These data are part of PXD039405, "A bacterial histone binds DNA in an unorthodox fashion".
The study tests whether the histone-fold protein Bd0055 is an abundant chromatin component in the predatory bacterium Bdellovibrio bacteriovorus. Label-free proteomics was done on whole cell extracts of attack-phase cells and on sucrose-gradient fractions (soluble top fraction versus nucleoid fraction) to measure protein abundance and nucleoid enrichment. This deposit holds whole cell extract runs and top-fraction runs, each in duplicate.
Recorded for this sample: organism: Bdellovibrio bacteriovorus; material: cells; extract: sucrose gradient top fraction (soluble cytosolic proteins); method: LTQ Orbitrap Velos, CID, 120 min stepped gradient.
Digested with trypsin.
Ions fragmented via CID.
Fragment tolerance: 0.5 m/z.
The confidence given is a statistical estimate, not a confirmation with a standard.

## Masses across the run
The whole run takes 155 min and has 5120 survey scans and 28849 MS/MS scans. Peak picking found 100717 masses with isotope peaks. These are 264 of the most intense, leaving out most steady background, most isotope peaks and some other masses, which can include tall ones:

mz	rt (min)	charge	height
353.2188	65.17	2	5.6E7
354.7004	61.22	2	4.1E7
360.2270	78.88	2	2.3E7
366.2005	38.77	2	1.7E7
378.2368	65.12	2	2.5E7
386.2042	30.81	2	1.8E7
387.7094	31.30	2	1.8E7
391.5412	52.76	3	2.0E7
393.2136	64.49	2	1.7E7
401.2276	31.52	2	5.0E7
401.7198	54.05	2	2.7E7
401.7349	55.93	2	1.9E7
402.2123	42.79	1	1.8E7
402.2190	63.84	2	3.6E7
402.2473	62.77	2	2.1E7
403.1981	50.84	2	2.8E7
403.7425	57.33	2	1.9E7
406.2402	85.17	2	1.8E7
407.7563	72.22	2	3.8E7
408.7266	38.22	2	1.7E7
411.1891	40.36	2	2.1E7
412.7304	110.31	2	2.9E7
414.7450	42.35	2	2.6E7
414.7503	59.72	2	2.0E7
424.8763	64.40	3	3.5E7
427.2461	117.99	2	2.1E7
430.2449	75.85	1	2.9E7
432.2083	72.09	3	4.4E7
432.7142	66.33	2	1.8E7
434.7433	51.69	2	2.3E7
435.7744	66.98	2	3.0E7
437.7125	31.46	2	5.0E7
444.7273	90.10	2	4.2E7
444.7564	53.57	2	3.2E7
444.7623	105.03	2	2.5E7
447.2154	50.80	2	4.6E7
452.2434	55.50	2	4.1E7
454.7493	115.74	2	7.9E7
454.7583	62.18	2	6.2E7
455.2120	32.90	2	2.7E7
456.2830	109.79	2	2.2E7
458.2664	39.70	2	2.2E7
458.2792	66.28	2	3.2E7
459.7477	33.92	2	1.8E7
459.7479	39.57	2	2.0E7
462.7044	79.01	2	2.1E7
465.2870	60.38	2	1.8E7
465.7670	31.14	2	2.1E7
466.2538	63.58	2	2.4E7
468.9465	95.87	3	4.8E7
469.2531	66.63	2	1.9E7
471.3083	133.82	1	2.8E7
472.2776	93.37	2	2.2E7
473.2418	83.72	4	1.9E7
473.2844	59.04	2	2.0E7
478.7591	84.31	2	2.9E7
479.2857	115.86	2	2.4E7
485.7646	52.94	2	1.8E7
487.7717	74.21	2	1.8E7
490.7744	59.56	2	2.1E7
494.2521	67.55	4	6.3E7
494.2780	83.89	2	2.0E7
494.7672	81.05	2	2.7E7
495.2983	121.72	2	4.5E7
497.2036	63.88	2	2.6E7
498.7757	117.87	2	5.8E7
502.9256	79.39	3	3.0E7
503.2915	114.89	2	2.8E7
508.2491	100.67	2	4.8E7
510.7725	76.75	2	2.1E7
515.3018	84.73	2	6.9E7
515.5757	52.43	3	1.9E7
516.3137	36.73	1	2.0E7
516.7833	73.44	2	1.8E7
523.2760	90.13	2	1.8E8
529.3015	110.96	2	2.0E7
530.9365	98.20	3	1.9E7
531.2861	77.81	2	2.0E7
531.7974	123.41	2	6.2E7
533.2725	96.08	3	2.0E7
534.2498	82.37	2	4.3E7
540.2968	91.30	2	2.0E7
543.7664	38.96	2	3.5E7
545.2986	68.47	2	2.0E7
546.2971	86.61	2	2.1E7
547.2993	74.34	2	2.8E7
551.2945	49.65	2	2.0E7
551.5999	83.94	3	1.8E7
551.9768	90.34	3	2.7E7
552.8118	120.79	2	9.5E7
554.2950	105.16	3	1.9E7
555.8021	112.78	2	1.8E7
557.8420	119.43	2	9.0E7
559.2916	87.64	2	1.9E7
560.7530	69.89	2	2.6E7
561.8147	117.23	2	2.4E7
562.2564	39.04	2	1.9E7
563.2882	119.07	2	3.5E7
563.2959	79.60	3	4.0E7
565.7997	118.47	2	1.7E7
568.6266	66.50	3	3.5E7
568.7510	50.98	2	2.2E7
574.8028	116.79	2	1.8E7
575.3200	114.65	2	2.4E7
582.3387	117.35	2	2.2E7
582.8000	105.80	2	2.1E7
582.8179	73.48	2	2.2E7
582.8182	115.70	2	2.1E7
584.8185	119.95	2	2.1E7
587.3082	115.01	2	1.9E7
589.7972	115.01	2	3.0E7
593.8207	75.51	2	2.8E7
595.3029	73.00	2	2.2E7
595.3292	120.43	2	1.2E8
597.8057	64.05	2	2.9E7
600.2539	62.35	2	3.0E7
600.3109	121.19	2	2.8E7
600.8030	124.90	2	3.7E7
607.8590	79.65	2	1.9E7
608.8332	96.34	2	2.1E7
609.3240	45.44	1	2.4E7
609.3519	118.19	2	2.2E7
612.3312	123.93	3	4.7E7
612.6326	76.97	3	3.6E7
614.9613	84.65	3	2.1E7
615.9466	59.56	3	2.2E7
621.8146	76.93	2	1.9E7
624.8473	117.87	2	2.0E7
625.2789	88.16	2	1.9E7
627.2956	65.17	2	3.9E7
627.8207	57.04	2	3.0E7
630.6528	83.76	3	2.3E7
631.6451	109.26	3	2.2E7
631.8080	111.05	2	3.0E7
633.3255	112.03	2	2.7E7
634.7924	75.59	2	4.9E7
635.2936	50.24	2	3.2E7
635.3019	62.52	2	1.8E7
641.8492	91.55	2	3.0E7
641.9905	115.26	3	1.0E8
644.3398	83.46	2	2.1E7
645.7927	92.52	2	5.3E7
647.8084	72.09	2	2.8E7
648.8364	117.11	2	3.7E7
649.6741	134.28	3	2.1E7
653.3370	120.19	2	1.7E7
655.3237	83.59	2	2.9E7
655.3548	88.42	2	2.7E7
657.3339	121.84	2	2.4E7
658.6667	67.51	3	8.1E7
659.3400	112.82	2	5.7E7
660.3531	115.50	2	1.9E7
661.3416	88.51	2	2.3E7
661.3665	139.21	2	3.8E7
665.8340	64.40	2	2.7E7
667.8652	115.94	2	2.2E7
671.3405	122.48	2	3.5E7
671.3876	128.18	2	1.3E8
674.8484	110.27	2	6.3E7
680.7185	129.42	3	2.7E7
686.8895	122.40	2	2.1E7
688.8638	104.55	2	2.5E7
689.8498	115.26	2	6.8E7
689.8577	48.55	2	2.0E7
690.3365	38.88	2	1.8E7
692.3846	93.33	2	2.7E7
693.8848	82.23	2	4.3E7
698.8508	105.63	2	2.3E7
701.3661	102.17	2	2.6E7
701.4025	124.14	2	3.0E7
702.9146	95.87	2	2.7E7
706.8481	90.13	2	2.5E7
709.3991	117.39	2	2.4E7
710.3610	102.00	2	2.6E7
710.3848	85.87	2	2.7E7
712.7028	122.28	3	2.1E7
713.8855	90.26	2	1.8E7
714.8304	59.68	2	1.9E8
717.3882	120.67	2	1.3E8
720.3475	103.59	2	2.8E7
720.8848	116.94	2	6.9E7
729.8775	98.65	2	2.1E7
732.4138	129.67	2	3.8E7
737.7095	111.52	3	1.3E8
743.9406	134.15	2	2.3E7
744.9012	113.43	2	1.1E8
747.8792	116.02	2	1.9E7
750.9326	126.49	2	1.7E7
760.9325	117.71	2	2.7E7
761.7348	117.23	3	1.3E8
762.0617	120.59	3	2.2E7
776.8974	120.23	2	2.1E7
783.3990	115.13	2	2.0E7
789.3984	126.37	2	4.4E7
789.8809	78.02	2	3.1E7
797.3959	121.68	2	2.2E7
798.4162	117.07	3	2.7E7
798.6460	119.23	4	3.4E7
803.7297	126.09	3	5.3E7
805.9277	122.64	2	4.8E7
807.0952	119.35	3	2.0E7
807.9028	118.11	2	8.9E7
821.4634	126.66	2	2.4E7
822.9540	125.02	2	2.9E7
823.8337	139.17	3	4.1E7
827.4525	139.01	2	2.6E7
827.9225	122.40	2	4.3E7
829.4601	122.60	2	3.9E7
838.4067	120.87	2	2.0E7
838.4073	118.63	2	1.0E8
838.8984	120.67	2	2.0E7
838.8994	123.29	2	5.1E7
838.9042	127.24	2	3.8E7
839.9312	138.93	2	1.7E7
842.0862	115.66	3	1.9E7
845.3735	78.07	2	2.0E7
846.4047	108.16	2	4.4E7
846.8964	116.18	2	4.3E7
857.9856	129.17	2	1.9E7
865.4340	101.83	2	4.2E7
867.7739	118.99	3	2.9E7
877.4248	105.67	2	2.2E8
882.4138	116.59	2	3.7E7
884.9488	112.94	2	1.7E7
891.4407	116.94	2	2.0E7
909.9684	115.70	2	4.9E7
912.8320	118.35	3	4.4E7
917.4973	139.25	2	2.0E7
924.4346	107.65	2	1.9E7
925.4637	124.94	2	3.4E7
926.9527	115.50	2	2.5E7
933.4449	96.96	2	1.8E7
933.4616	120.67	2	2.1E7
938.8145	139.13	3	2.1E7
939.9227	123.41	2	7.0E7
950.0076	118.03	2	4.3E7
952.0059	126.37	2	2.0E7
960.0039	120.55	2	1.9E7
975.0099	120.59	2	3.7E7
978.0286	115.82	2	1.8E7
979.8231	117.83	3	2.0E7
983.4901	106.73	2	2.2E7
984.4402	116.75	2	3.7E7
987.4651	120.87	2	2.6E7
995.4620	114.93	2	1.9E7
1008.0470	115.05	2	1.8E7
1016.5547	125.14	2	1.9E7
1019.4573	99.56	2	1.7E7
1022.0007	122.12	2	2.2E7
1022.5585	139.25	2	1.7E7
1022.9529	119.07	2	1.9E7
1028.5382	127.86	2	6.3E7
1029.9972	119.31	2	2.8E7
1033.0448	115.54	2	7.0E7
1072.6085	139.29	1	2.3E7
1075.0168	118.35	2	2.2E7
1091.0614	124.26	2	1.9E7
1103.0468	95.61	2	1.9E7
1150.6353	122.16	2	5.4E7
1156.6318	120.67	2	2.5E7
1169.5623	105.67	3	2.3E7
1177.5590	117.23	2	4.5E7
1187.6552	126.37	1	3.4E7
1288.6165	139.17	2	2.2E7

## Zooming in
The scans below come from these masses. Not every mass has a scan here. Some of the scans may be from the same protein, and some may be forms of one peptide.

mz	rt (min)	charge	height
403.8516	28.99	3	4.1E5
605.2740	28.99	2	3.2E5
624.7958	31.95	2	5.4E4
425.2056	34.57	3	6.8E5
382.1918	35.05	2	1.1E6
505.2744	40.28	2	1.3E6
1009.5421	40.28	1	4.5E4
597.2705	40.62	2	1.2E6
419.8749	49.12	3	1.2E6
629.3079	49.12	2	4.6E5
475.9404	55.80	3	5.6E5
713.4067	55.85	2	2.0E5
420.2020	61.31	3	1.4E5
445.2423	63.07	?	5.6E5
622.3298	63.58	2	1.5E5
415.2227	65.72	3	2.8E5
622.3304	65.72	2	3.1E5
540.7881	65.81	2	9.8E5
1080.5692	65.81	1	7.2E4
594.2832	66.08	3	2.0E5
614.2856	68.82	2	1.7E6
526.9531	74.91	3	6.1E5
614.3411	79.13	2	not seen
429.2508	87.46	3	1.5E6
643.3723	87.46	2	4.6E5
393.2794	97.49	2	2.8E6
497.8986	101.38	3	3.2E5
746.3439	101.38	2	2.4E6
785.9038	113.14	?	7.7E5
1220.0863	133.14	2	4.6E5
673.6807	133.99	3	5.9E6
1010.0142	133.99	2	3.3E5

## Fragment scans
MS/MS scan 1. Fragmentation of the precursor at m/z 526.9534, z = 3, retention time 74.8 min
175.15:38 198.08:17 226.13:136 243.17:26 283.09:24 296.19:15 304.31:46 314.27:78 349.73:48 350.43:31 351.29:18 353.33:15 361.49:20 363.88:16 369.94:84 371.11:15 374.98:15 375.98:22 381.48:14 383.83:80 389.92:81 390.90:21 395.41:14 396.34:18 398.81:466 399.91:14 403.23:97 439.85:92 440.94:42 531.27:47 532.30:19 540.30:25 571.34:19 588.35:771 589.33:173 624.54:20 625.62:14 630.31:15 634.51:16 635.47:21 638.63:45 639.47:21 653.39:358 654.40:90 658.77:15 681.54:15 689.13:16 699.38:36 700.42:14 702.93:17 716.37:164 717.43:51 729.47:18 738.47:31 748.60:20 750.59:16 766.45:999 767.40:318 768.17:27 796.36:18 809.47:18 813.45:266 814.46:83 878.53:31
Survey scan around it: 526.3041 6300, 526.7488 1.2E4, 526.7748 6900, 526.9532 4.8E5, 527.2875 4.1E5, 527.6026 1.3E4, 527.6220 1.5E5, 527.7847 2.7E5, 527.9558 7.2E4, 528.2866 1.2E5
Identified fragments: 766.45: b7; 588.35: y5; 653.39: b6; 767.40: b7 isotope; 813.45: y7; 589.33: y5 isotope; 716.37: y6; 226.13: b4-18(2+); 403.23: y3; 654.40: b6 isotope; 814.46: y7 isotope; 383.83: b7(2+); 717.43: y6 isotope; 531.27: y4; 304.31: y2; 638.63: b12(2+); 175.15: y1; 699.38: y6-17; 540.30: b5; 532.30: y4 isotope; 700.42: y6-17 isotope
Candidate sequences:
* ISHMALLPQGQVER (high, 99%)
From: Succinate dehydrogenase subunit B (sdhB, Q6MRP9)

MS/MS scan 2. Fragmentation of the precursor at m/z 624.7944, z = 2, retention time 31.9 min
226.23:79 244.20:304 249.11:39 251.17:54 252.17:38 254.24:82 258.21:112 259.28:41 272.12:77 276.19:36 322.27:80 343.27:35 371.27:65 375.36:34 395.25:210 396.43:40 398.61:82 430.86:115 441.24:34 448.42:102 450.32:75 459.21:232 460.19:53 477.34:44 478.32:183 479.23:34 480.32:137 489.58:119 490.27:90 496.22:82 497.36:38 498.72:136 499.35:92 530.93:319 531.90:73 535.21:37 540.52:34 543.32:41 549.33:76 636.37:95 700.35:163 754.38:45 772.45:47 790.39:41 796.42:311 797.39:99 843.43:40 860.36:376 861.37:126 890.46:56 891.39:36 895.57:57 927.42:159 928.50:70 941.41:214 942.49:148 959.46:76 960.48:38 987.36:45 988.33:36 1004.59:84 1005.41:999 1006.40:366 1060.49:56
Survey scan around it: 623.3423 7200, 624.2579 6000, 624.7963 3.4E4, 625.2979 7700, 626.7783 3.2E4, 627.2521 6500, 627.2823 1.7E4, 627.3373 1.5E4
Identified fragments: 860.36: y6; 530.93: y8(2+); 459.21: y3; 700.35: y5; 927.42: b8; 480.32: y7(2+); 861.37: y6 isotope; 430.86: y6(2+); 322.27: y2; 272.12: b3-18; 549.33: b5; 959.46: y7; 928.50: b8 isotope; 371.27: b4-18; 1060.49: y8; 460.19: y3 isotope; 772.45: b7-18; 790.39: b7; 843.43: y6-17; 960.48: y7 isotope; 441.24: y3-18
Candidate sequences:
* STTVC[+57.0215]QLHM[+15.9949]R (high, 99%)
From: Succinate dehydrogenase subunit B (sdhB, Q6MRP9)

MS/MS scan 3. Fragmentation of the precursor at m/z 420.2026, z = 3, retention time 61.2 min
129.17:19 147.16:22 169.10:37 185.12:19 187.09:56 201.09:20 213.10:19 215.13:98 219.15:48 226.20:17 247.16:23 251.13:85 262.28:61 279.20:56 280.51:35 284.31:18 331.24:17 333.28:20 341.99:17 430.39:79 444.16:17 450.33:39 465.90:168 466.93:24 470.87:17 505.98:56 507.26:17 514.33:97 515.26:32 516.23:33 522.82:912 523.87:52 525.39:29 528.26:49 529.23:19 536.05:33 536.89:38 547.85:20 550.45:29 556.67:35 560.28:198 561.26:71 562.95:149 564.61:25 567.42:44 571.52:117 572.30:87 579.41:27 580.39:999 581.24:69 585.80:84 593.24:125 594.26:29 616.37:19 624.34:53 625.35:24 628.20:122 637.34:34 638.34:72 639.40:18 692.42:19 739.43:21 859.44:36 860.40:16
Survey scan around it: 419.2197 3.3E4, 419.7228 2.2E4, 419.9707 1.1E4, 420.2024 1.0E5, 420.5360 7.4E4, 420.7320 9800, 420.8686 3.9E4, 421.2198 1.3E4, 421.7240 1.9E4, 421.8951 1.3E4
Identified fragments: 580.39: y10(2+); 522.82: y9(2+); 571.52: y10-18(2+); 215.13: b2; 430.39: y4; 187.09: a2; 567.42: y5; 147.16: y1
Candidate sequences:
* VDN[+0.9840]AC[+57.0215]MHVLAK (low, 55%)
* something else (low, 45%)
From: Phosphate-specific transport system accessory protein PhoU (phoU, Q6MP49), if the peptide is right

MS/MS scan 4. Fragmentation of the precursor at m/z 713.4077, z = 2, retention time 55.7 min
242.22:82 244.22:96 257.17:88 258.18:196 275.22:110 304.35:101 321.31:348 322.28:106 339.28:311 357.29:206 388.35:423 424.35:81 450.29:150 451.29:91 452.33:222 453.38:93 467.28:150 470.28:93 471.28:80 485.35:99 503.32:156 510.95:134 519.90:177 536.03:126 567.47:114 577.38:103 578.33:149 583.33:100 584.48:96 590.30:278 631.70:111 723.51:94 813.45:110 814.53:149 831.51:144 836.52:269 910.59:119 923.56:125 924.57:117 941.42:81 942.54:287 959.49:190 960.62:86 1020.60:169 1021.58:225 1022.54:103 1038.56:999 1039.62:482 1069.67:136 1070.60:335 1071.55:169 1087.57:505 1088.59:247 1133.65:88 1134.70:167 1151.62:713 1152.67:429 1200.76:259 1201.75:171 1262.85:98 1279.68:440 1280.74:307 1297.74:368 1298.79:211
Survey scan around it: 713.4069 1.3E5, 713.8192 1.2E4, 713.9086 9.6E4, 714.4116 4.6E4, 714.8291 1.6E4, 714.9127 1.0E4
Identified fragments: 1038.56: b9; 1151.62: b10; 1087.57: y9; 1039.62: b9 isotope; 1279.68: b11; 1152.67: b10 isotope; 388.35: y3; 1297.74: y11; 321.31: b3-18; 1070.60: y9-17; 339.28: b3; 1280.74: b11 isotope; 590.30: y5; 836.52: b7; 1200.76: y10; 1088.59: y9 isotope; 1021.58: b9-17; 1298.79: y11 isotope; 258.18: y2-17; 959.49: y8; 519.90: b9(2+); 1201.75: y10 isotope; 1071.55: y9-17 isotope; 1020.60: b9-18; 1134.70: b10-17; 503.32: y4; 467.28: b4; 450.29: b4-17; 578.33: b5-17; 831.51: y7; 923.56: b8; 275.22: y2; 813.45: y7-18; 1022.54: b9-17 isotope; 577.38: b5-18; 723.51: b6; 257.17: y2-18; 1133.65: b10-18; 960.62: y8 isotope
Candidate sequences:
* KPIQQQLSDIQK (high, 99%)
From: Phosphate-specific transport system accessory protein PhoU (phoU, Q6MP49)

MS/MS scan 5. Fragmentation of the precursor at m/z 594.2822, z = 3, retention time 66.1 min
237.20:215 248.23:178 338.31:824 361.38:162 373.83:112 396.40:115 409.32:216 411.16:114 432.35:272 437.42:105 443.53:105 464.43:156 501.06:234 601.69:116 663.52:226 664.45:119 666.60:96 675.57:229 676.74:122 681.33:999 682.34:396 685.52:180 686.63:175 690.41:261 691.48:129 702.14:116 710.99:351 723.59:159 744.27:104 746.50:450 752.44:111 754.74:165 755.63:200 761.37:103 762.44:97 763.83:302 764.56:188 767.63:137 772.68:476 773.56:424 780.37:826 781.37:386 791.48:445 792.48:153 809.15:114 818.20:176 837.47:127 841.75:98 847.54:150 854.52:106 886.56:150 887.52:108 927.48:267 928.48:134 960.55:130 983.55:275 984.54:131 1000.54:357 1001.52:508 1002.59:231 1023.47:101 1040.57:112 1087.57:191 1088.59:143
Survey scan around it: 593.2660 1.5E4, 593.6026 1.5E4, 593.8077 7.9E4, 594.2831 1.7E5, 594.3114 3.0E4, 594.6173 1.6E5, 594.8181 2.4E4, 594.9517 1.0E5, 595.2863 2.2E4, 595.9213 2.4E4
Identified fragments: no ion series assigned
Candidate sequences: unidentified

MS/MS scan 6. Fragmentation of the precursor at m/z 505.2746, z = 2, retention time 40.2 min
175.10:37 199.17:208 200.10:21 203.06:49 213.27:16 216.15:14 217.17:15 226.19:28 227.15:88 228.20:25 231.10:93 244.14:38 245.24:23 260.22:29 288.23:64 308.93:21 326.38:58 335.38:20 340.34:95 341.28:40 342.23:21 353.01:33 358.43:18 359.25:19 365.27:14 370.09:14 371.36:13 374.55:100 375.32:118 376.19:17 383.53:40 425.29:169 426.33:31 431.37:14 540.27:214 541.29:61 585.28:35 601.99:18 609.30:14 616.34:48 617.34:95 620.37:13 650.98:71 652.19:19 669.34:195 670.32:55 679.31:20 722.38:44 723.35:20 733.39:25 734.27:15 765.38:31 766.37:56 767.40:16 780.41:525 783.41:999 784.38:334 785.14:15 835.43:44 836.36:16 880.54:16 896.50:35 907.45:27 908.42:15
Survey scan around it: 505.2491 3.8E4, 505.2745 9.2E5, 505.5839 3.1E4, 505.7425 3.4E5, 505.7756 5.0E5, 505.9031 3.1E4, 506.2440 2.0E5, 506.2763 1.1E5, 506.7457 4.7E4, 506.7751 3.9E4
Identified fragments: 783.41: y6; 784.38: y6 isotope; 540.27: y4; 199.17: a2; 669.34: y5; 425.29: y3; 227.15: b2; 288.23: y2; 541.29: y4 isotope; 766.37: y6-17; 670.32: y5 isotope; 722.38: b6; 835.43: b7; 341.28: b3; 175.10: y1; 585.28: b5; 896.50: y7; 765.38: y6-18; 426.33: y3 isotope; 335.38: y5(2+); 723.35: b6 isotope; 836.36: b7 isotope; 767.40: y6-17 isotope
Candidate sequences:
* LINEDHIR (high, 99%)
From: Phosphate-specific transport system accessory protein PhoU (phoU, Q6MP49)

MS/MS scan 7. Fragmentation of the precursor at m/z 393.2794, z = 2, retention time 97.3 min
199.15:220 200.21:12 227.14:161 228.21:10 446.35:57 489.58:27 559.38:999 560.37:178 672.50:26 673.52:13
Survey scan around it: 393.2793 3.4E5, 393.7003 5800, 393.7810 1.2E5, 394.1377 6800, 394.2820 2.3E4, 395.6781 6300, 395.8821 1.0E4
Identified fragments: 559.38: y5; 199.15: a2; 560.37: y5 isotope; 227.14: b2; 446.35: y4; 672.50: y6; 673.52: y6 isotope
Candidate sequences:
* LIISVLK (medium, 70%)
* LILSVIK (very low, 30%)
From: Phosphate-specific transport system accessory protein PhoU (phoU, Q6MP49)

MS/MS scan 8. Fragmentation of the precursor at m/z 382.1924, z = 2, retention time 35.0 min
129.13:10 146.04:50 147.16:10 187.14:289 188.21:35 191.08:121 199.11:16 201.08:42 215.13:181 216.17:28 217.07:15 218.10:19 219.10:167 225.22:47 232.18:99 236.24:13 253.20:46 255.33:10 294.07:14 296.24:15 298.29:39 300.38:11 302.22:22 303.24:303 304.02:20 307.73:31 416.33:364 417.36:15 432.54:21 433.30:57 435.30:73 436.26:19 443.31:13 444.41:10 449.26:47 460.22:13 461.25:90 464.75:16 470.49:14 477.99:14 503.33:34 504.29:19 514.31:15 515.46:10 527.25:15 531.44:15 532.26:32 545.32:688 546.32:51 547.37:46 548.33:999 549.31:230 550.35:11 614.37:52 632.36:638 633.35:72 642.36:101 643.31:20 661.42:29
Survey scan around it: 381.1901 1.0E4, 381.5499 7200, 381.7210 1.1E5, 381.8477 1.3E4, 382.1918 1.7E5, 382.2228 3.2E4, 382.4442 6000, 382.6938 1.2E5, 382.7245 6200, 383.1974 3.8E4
Identified fragments: 545.32: y5; 632.36: y6; 416.33: y4; 303.24: y3; 215.13: y2-17; 219.10: b2; 191.08: a2; 232.18: y2; 461.25: b4; 633.35: y6 isotope; 433.30: a4; 614.37: y6-18; 546.32: y5 isotope; 201.08: b2-18; 532.26: b5; 417.36: y4 isotope
Candidate sequences:
* MSEIAGR (high, 99%)
From: Phosphate-specific transport system accessory protein PhoU (phoU, Q6MP49)

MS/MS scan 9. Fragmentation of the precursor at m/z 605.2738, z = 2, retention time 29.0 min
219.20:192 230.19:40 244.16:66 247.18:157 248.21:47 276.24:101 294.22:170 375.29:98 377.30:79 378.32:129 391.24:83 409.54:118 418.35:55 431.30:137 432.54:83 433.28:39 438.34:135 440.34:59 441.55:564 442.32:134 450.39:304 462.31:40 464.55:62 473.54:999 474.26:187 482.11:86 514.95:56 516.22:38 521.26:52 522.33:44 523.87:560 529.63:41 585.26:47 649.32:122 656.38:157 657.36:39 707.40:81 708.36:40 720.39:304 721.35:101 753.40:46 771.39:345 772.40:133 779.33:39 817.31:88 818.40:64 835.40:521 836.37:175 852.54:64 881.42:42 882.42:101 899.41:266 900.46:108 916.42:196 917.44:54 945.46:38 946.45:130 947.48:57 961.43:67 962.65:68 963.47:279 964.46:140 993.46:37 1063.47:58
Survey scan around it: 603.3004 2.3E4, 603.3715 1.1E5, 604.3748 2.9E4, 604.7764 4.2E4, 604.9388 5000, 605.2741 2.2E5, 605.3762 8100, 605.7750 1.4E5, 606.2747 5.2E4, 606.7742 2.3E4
Identified fragments: 835.40: y7; 720.39: y6; 963.47: y8; 899.41: b8-17; 916.42: b8; 219.20: a2; 836.37: y7 isotope; 294.22: y2; 247.18: b2; 964.46: y8 isotope; 431.30: y3; 946.45: y8-17; 649.32: y5; 900.46: b8-17 isotope; 721.35: y6 isotope; 276.24: y2-18; 375.29: b3; 1063.47: b9; 947.48: y8-17 isotope; 418.35: y7(2+); 917.44: b8 isotope; 462.31: a4; 708.36: b6; 230.19: b2-17; 779.33: b7; 945.46: y8-18
Candidate sequences:
* VFQDAM[+15.9949]AHM[+15.9949]K (high, 99%)
From: Phosphate-specific transport system accessory protein PhoU (phoU, Q6MP49)

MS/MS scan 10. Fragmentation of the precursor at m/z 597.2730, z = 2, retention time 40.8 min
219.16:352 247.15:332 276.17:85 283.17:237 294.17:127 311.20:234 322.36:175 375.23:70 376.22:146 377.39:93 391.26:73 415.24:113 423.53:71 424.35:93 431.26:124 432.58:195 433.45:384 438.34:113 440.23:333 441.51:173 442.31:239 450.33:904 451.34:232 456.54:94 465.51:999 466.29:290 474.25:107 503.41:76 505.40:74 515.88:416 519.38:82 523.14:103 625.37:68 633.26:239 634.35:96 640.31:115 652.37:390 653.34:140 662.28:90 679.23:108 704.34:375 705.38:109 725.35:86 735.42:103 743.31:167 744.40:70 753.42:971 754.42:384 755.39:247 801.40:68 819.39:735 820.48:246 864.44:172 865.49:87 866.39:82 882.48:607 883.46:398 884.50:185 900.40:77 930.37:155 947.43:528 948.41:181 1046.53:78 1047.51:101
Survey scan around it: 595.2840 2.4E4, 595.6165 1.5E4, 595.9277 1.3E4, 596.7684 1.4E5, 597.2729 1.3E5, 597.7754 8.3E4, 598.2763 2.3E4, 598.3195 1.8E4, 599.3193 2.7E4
Compared with scan 9, the neutral mass is about 16.00 Da lighter. The peaks in common include that scan's b2, b3, y2 and y3. Moved by the same mass: scan 9's b8 to 900.40, b9 to 1047.51, y5 to 633.26, y6 to 704.34, y7 to 819.39.
Identified fragments: 819.39: y7; 947.43: y8; 704.34: y6; 219.16: a2; 247.15: b2; 820.48: y7 isotope; 633.26: y5; 948.41: y8 isotope; 930.37: y8-17; 294.17: y2; 431.26: y3; 705.38: y6 isotope; 474.25: y8(2+); 1047.51: b9; 634.35: y5 isotope; 276.17: y2-18; 900.40: b8; 375.23: b3; 801.40: y7-18
Candidate sequences:
* VFQDAMAHM[+15.9949]K (fairly high, 90%)
* M[+15.9949]YETSDFRK at M+1 (very low, 5%)
From: Phosphate-specific transport system accessory protein PhoU (phoU, Q6MP49)

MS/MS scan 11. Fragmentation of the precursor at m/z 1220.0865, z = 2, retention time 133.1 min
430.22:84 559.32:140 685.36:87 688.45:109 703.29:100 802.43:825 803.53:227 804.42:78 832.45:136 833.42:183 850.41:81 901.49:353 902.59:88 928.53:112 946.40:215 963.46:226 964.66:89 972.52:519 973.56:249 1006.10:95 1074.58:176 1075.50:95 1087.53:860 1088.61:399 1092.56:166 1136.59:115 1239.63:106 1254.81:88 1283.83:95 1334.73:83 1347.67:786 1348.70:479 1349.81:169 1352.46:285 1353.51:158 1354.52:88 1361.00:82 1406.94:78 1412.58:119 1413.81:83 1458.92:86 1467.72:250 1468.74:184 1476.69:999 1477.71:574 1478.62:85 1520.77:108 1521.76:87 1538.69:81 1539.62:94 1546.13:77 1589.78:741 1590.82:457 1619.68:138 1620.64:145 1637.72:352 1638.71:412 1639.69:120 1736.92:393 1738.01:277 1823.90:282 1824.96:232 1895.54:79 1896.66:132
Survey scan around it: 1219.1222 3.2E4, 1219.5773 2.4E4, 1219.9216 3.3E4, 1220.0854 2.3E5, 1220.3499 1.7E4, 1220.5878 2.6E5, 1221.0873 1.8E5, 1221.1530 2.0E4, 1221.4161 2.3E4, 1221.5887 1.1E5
Identified fragments: 1476.69: y13; 1087.53: y10; 802.43: y7; 1347.67: y12; 1589.78: y14; 1477.71: y13 isotope; 972.52: y9; 1348.70: y12 isotope; 1590.82: y14 isotope; 1638.71: b15 isotope; 1088.61: y10 isotope; 1736.92: y15; 901.49: y8; 1637.72: b15; 1352.46: b12; 1823.90: y16; 1738.01: y15 isotope; 1467.72: b13; 973.56: y9 isotope; 1824.96: y16 isotope; 803.53: y7 isotope; 963.46: b9; 946.40: b9-17; 1468.74: b13 isotope; 833.42: b8-17; 1074.58: b10-18; 1092.56: b10; 1353.51: b12 isotope; 1620.64: b15-18 isotope; 559.32: y5; 1619.68: b15-18; 832.45: b8-18; 688.45: y6; 1239.63: b11; 703.29: b7; 1539.62: b14 isotope; 902.59: y8 isotope; 685.36: b7-18; 430.22: b4 or y4; 1538.69: b14; 850.41: b8
Candidate sequences:
* NVSEDASFLEM[+15.9949]LDAVNEELVAK (high, 99%)
From: Succinate dehydrogenase subunit B (sdhB, Q6MRP9)

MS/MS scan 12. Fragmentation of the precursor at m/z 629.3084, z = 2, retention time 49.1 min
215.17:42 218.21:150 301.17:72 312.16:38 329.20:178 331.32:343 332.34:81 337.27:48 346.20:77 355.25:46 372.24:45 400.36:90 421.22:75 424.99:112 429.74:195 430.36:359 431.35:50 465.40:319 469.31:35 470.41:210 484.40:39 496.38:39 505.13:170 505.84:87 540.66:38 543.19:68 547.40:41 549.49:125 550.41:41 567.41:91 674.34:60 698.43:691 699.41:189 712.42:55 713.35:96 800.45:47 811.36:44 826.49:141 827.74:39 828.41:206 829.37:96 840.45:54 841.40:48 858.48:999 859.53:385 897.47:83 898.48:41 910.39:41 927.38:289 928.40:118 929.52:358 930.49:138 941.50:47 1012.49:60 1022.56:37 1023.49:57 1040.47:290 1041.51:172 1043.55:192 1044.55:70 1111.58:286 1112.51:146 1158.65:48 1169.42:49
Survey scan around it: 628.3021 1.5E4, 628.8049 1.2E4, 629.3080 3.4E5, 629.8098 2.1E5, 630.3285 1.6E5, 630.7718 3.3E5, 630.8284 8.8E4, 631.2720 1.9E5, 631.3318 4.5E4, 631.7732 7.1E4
Identified fragments: 858.48: y7; 698.43: y6; 859.53: y7 isotope; 430.36: y4; 929.52: y8; 331.32: y3; 465.40: y8(2+); 1040.47: b9; 927.38: b8; 1111.58: b10; 828.41: b7; 429.74: y7(2+); 1043.55: y9; 699.41: y6 isotope; 329.20: b3; 1041.51: b9 isotope; 218.21: y2; 1112.51: b10 isotope; 930.49: y8 isotope; 928.40: b8 isotope; 829.37: b7 isotope; 567.41: y5; 400.36: b4; 301.17: a3; 1044.55: y9 isotope; 543.19: b5-17; 1012.49: a9; 674.34: b6-17; 1023.49: b9-17; 840.45: y7-18; 431.35: y4 isotope; 1158.65: y10; 800.45: a7; 372.24: a4; 811.36: b7-17; 215.17: b2; 910.39: b8-17; 312.16: b3-17; 1022.56: b9-18
Candidate sequences:
* VDNAC[+57.0215]MHVLAK (high, 99%)
From: Phosphate-specific transport system accessory protein PhoU (phoU, Q6MP49)

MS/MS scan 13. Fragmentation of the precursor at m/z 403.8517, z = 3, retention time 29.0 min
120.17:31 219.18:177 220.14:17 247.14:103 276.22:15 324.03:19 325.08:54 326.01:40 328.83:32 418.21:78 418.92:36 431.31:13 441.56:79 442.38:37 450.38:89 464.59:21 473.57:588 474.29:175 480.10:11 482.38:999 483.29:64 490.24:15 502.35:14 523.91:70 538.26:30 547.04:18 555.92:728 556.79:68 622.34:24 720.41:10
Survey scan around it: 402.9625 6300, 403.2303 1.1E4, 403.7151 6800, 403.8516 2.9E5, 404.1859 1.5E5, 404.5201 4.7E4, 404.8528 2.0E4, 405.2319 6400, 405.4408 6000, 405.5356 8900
The same neutral mass as scan 9, in a different charge state and at about the same time. Shared peaks include that scan's b2, y6 and y7(2+).
Identified fragments: 482.38: y8(2+); 555.92: y9(2+); 219.18: a2; 247.14: b2; 418.21: y7(2+); 325.08: y5(2+); 120.17: F immonium; 490.24: b4; 720.41: y6
Candidate sequences:
* VFQDAM[+15.9949]AHM[+15.9949]K (high, 99%)
From: Phosphate-specific transport system accessory protein PhoU (phoU, Q6MP49)

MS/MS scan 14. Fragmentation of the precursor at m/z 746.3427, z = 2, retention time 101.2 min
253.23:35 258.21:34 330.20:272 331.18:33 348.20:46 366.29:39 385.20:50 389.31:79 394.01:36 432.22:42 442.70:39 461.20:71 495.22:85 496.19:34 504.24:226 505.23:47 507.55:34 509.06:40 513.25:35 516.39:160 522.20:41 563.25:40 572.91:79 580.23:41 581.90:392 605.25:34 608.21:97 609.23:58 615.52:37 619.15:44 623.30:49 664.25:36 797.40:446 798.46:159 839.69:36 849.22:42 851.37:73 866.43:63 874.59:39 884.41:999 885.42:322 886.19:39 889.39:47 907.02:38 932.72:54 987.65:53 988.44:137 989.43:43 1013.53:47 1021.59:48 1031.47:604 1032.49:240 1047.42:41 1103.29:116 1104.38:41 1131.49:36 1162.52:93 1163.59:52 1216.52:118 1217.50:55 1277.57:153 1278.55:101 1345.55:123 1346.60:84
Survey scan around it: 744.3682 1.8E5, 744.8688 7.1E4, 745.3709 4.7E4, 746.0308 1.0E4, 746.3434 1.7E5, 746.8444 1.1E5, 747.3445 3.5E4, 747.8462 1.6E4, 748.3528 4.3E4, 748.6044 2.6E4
Identified fragments: 884.41: y8; 1031.47: y9; 797.40: y7; 581.90: y10(2+); 885.42: y8 isotope; 330.20: b3; 1032.49: y9 isotope; 504.24: y4; 516.39: y9(2+); 798.46: y7 isotope; 1277.57: y11; 988.44: b9; 1345.55: b12; 1216.52: b11; 1103.29: b10; 1278.55: y11 isotope; 608.21: b5; 1162.52: y10; 1346.60: b12 isotope; 389.31: y3; 851.37: b8; 461.20: b4; 866.43: y8-18; 1217.50: b11 isotope; 1163.59: y10 isotope; 623.30: y5-18; 505.23: y4 isotope; 1013.53: y9-18; 989.43: b9 isotope; 580.23: a5; 1104.38: b10 isotope; 442.70: y8(2+); 258.21: y2-18
Candidate sequences:
* DVDMFSGVHDIEK (high, 99%)
From: Phosphate-specific transport system accessory protein PhoU (phoU, Q6MP49)

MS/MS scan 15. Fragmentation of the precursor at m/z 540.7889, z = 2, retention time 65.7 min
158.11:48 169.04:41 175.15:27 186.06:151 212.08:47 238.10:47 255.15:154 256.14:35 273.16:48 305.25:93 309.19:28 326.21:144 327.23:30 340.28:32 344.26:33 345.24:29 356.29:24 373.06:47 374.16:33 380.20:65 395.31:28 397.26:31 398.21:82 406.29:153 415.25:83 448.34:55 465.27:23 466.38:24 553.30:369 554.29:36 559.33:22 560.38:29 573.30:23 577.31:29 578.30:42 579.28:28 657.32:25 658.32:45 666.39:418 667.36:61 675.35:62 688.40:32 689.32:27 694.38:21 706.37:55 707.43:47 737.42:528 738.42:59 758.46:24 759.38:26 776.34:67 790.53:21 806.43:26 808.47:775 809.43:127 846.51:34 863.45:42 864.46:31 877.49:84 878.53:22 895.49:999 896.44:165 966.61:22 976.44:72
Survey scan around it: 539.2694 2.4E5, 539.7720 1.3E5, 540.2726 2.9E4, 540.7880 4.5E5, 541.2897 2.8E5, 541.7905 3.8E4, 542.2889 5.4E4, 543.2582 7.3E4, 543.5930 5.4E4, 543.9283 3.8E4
Identified fragments: 895.49: y9; 808.47: y8; 737.42: y7; 666.39: y6; 553.30: y5; 896.44: y9 isotope; 255.15: b3-18; 406.29: y4; 186.06: b2; 326.21: b4-18; 809.43: y8 isotope; 305.25: y3; 877.49: y9-18; 415.25: b5; 398.21: b5-17; 776.34: b8; 675.35: b7; 667.36: y6 isotope; 738.42: y7 isotope; 158.11: a2; 273.16: b3; 658.32: b7-17; 863.45: b9; 169.04: b2-17; 554.29: y5 isotope; 344.26: b4; 397.26: b5-18; 759.38: b8-17; 657.32: b7-18; 758.46: b8-18; 966.61: y10; 790.53: y8-18
Candidate sequences:
* NASAALFTSAK (high, 99%)
From: Succinate dehydrogenase subunit B (sdhB, Q6MRP9)

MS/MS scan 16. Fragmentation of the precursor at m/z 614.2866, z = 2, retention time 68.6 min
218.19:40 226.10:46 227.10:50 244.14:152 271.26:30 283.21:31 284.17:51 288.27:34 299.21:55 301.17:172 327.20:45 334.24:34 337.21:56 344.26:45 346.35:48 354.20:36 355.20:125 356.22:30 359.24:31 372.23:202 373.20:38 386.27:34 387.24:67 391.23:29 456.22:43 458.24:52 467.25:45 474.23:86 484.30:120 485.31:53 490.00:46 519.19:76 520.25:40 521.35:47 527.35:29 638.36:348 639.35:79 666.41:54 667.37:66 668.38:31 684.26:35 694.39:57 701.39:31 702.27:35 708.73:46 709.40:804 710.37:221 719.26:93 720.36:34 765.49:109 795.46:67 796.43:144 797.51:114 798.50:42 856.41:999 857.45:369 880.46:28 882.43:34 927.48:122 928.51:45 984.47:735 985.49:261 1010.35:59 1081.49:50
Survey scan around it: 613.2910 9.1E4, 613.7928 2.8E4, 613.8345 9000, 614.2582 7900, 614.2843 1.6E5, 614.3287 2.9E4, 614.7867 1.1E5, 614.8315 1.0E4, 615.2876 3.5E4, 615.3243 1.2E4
Identified fragments: 856.41: y7; 709.40: y6; 984.47: y9; 857.45: y7 isotope; 638.36: y5; 985.49: y9 isotope; 710.37: y6 isotope; 372.23: b4; 301.17: b3; 244.14: b2; 355.20: b4-17 or y6(2+); 927.48: y8; 719.26: b7; 639.35: y5 isotope; 519.19: b5; 1010.35: b9; 284.17: b3-17; 227.10: b2-17; 1081.49: b10; 226.10: b2-18; 344.26: a4; 928.51: y8 isotope; 218.19: y2; 373.20: b4 isotope; 354.20: b4-18; 702.27: b7-17; 720.36: b7 isotope; 882.43: b8; 283.21: b3-18; 701.39: b7-18
Candidate sequences:
* DQGAFAEYQAK (high, 99%)
From: Succinate dehydrogenase subunit B (sdhB, Q6MRP9)

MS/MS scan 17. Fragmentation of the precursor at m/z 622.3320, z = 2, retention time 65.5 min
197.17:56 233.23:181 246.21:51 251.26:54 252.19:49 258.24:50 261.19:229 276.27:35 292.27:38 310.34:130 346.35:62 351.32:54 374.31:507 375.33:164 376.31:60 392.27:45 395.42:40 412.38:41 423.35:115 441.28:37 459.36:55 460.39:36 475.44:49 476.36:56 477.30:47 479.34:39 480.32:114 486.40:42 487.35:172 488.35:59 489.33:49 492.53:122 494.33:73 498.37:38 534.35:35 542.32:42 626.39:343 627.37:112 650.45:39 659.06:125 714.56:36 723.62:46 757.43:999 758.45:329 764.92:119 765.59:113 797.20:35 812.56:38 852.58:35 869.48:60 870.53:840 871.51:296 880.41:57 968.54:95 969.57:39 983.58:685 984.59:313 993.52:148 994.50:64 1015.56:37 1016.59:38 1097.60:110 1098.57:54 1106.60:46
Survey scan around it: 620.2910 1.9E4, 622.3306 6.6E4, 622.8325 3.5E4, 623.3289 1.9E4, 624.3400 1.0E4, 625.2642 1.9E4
Identified fragments: 757.43: y7; 870.53: y8; 983.58: y9; 374.31: b3; 626.39: y6; 758.45: y7 isotope; 984.59: y9 isotope; 871.51: y8 isotope; 261.19: b2; 233.23: a2; 487.35: b4; 492.53: y9(2+); 627.37: y6 isotope; 1097.60: b10; 968.54: b9; 494.33: y4-18; 346.35: a3; 869.48: b8; 488.35: b4 isotope; 459.36: a4; 1098.57: b10 isotope; 258.24: y2-18; 969.57: b9 isotope; 714.56: b7-18; 276.27: y2; 852.58: y8-18
Candidate sequences:
* M[+15.9949]ILLMGGHVEK (high, 99%)
From: Phosphate-specific transport system accessory protein PhoU (phoU, Q6MP49)

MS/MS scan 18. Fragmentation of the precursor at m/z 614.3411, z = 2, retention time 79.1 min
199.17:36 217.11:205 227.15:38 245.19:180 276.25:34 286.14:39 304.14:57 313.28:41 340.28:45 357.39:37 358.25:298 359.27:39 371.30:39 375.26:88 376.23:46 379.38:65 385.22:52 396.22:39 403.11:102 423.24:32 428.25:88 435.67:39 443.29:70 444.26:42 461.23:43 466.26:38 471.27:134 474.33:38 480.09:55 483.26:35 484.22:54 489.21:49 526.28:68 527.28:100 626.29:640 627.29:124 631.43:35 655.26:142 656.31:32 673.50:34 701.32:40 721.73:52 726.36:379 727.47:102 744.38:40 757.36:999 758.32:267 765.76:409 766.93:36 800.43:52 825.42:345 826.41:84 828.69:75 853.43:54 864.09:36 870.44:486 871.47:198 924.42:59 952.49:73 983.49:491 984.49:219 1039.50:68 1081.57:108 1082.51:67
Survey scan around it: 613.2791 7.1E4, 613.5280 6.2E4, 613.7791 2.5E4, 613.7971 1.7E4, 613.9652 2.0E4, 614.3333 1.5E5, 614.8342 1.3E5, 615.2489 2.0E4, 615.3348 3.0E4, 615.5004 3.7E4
Relative to scan 17, the neutral mass is about 15.98 Da lighter. Recurring here: scan 17's y6, y7, y8 and y9. Moved by the same mass: scan 17's b2 to 245.19, b3 to 358.25, b4 to 471.27, b9 to 952.49, b10 to 1081.57.
Identified fragments: 757.36: y7; 626.29: y6; 983.49: y9; 870.44: y8; 825.42: a8; 358.25: b3; 758.32: y7 isotope; 984.49: y9 isotope; 217.11: a2; 871.47: y8 isotope; 245.19: b2; 471.27: b4; 627.29: y6 isotope; 1081.57: b10; 375.26: y3; 952.49: b9; 443.29: a4; 1082.51: b10 isotope; 340.28: b3-18; 359.27: b3 isotope; 435.67: y8(2+); 227.15: b2-18
Candidate sequences:
* MILLMGGHVEK (fairly high, 90%)
From: Phosphate-specific transport system accessory protein PhoU (phoU, Q6MP49)

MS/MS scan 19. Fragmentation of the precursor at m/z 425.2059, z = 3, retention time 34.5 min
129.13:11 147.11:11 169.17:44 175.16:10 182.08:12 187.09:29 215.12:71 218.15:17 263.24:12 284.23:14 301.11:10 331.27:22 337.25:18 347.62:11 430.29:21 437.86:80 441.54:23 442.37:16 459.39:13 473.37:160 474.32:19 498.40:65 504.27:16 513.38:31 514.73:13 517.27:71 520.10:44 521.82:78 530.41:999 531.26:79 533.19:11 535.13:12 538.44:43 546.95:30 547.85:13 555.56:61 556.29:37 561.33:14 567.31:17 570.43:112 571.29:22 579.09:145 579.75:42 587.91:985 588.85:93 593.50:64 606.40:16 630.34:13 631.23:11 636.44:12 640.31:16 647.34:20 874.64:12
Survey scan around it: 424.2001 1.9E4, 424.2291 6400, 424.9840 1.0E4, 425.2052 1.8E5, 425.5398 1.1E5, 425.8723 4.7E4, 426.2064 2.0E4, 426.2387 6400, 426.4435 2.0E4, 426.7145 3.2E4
Against scan 12, this peptide measures about 15.99 Da heavier. Recurring here: scan 12's b2, y3 and y4. Shifted by that mass, divided by the ion's charge: that scan's y7(2+) to 437.86, y8(2+) to 473.37.
Identified fragments: 530.41: y9(2+); 587.91: y10(2+); 473.37: y8(2+); 579.09: y10-18(2+) or y10-17(2+); 437.86: y7(2+); 215.12: b2; 187.09: a2; 331.27: y3; 430.29: y4
Candidate sequences:
* VDNAC[+57.0215]M[+15.9949]HVLAK (high, 99%)
From: Phosphate-specific transport system accessory protein PhoU (phoU, Q6MP49)

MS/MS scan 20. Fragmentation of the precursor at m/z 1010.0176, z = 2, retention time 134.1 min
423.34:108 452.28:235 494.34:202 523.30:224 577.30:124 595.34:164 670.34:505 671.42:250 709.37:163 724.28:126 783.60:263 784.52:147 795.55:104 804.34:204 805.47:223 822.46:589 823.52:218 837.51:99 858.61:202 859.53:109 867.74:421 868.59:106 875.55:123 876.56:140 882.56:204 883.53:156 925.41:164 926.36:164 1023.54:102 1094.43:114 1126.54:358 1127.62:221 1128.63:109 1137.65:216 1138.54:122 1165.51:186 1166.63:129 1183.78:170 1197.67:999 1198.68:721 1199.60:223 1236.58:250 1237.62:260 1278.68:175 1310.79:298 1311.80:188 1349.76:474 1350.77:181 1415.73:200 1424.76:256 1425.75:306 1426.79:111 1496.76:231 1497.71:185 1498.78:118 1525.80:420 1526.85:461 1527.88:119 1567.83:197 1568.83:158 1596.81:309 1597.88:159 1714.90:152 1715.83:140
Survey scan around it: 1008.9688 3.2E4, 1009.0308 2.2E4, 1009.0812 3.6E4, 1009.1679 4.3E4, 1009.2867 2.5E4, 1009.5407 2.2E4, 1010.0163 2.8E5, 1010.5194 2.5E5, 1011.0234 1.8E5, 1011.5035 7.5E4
Identified fragments: 1197.67: y11; 1198.68: y11 isotope; 822.46: b8; 670.34: y6; 1349.76: b13; 1526.85: y14 isotope; 867.74: y16(2+); 1525.80: y14; 1126.54: y10; 1596.81: y15; 1310.79: y12; 783.60: y7; 1424.76: y13; 671.42: y6 isotope; 1236.58: b12; 452.28: y4; 1496.76: b14; 523.30: y5; 805.47: b8-17; 1127.62: y10 isotope; 823.52: b8 isotope; 1137.65: b11; 882.56: y8; 804.34: b8-18; 494.34: b5; 1567.83: b15; 1311.80: y12 isotope; 1497.71: b14 isotope; 1350.77: b13 isotope; 595.34: b6; 709.37: b7; 1597.88: y15 isotope; 1568.83: b15 isotope; 1714.90: b16; 784.52: y7 isotope; 1715.83: b16 isotope; 577.30: b6-18; 875.55: b9-18; 1138.54: b11 isotope; 423.34: b4
Candidate sequences:
* LGDHATNIAEDVIFAFTGK (high, 99%)
From: Phosphate-specific transport system accessory protein PhoU (phoU, Q6MP49)

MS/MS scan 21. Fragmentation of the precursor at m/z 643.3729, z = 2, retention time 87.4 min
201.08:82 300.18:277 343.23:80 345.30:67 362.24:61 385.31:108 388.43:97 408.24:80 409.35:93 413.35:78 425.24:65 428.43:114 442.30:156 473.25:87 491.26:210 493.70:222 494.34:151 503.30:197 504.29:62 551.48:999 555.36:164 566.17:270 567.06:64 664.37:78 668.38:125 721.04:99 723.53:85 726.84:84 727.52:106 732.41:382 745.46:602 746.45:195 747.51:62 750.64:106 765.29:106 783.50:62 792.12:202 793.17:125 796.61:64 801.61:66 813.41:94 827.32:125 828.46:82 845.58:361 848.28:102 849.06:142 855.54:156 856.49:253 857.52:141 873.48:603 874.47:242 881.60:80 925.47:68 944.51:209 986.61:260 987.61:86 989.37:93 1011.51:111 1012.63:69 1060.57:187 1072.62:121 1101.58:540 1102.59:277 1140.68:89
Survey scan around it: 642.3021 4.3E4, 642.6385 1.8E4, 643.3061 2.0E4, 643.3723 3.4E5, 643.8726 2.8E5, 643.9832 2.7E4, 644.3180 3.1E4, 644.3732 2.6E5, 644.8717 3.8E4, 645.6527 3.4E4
Identified fragments: 551.48: y9(2+); 873.48: y7; 745.46: y6; 1101.58: y9; 300.18: b3; 1102.59: y9 isotope; 986.61: y8; 856.49: y7-17; 874.47: y7 isotope; 503.30: y4; 746.45: y6 isotope; 855.54: y7-18; 857.52: y7-17 isotope; 1011.51: b9; 385.31: a4; 388.43: y3; 987.61: y8 isotope; 413.35: b4; 1012.63: b9 isotope; 783.50: b7; 504.29: y4 isotope
Candidate sequences:
* AIDIQLEDLKK (high, 99%)
From: Phosphate-specific transport system accessory protein PhoU (phoU, Q6MP49)

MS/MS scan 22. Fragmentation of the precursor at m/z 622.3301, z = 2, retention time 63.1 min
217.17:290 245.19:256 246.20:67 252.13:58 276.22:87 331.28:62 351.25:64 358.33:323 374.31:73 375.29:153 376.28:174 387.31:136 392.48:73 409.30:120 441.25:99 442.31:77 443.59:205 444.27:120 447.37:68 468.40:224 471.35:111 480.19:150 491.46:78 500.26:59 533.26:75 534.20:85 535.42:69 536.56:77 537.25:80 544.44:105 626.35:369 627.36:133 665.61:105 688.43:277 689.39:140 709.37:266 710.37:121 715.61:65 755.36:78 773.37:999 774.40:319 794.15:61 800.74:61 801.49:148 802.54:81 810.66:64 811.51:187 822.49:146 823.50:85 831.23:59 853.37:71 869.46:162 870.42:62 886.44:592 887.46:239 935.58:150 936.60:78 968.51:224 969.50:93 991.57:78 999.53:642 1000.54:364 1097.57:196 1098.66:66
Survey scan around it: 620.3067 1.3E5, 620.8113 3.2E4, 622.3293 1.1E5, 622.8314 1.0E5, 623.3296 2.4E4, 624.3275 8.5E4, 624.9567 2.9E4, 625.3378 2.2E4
Same precursor as scan 17, but 2 min earlier. A modification may sit on another residue here, which would move the fragments between the two sites. The peaks in common include that scan's b8, b9, b10, y2 and y6.
Identified fragments: 773.37: y7; 999.53: y9; 886.44: y8; 626.35: y6; 1000.54: y9 isotope; 358.33: b3; 774.40: y7 isotope; 217.17: a2; 245.19: b2; 887.46: y8 isotope; 968.51: b9; 1097.57: b10; 869.46: b8; 375.29: y3; 387.31: y7(2+); 627.36: y6 isotope; 471.35: b4; 969.50: b9 isotope; 276.22: y2; 755.36: y7-18; 1098.66: b10 isotope; 870.42: b8 isotope; 500.26: y9(2+)
Candidate sequences:
* MILLM[+15.9949]GGHVEK (high, 99%)
From: Phosphate-specific transport system accessory protein PhoU (phoU, Q6MP49)

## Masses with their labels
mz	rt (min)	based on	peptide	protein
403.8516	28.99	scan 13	VFQDAM[+15.9949]AHM[+15.9949]K	phoU
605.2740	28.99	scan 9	VFQDAM[+15.9949]AHM[+15.9949]K	phoU
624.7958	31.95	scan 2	STTVC[+57.0215]QLHM[+15.9949]R	sdhB
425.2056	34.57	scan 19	VDNAC[+57.0215]M[+15.9949]HVLAK	phoU
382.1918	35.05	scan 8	MSEIAGR	phoU
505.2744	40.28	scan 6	LINEDHIR	phoU
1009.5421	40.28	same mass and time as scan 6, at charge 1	LINEDHIR	phoU
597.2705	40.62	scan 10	VFQDAMAHM[+15.9949]K	phoU
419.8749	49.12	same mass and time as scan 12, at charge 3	VDNAC[+57.0215]MHVLAK	phoU
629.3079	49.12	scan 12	VDNAC[+57.0215]MHVLAK	phoU
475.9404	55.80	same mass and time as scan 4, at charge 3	KPIQQQLSDIQK	phoU
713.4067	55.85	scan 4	KPIQQQLSDIQK	phoU
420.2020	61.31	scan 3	VDN[+0.9840]AC[+57.0215]MHVLAK (uncertain)	phoU, if the peptide is right
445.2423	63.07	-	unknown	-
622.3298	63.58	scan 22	MILLM[+15.9949]GGHVEK	phoU
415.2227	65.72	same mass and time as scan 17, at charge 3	M[+15.9949]ILLMGGHVEK	phoU
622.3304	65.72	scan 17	M[+15.9949]ILLMGGHVEK	phoU
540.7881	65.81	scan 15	NASAALFTSAK	sdhB
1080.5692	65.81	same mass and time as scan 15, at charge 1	NASAALFTSAK	sdhB
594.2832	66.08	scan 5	unknown	-
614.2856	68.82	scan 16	DQGAFAEYQAK	sdhB
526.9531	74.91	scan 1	ISHMALLPQGQVER	sdhB
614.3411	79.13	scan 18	MILLMGGHVEK	phoU
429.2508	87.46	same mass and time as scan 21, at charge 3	AIDIQLEDLKK	phoU
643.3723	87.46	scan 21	AIDIQLEDLKK	phoU
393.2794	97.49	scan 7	LIISVLK (I or L uncertain)	phoU
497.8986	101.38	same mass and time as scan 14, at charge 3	DVDMFSGVHDIEK	phoU
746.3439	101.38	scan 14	DVDMFSGVHDIEK	phoU
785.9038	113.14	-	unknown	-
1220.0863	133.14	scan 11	NVSEDASFLEM[+15.9949]LDAVNEELVAK	sdhB
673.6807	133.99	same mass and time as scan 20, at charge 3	LGDHATNIAEDVIFAFTGK	phoU
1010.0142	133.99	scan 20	LGDHATNIAEDVIFAFTGK	phoU

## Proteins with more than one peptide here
- Scans 1, 2, 11, 15 and 16: 5 peptides of Succinate dehydrogenase subunit B (sdhB, Q6MRP9). These scans cover residues 20-52, 85-94 and 176-200 of its 262 residues.
- Scans 4, 6, 7, 8, 9, 10, 12, 13, 14, 17, 18, 19, 20, 21 and 22: 10 peptides of Phosphate-specific transport system accessory protein PhoU (phoU, Q6MP49). These scans cover residues 7-28, 41-72, 82-88, 114-132, 166-175 and 197-215 of its 224 residues. Scan 3 may belong here too.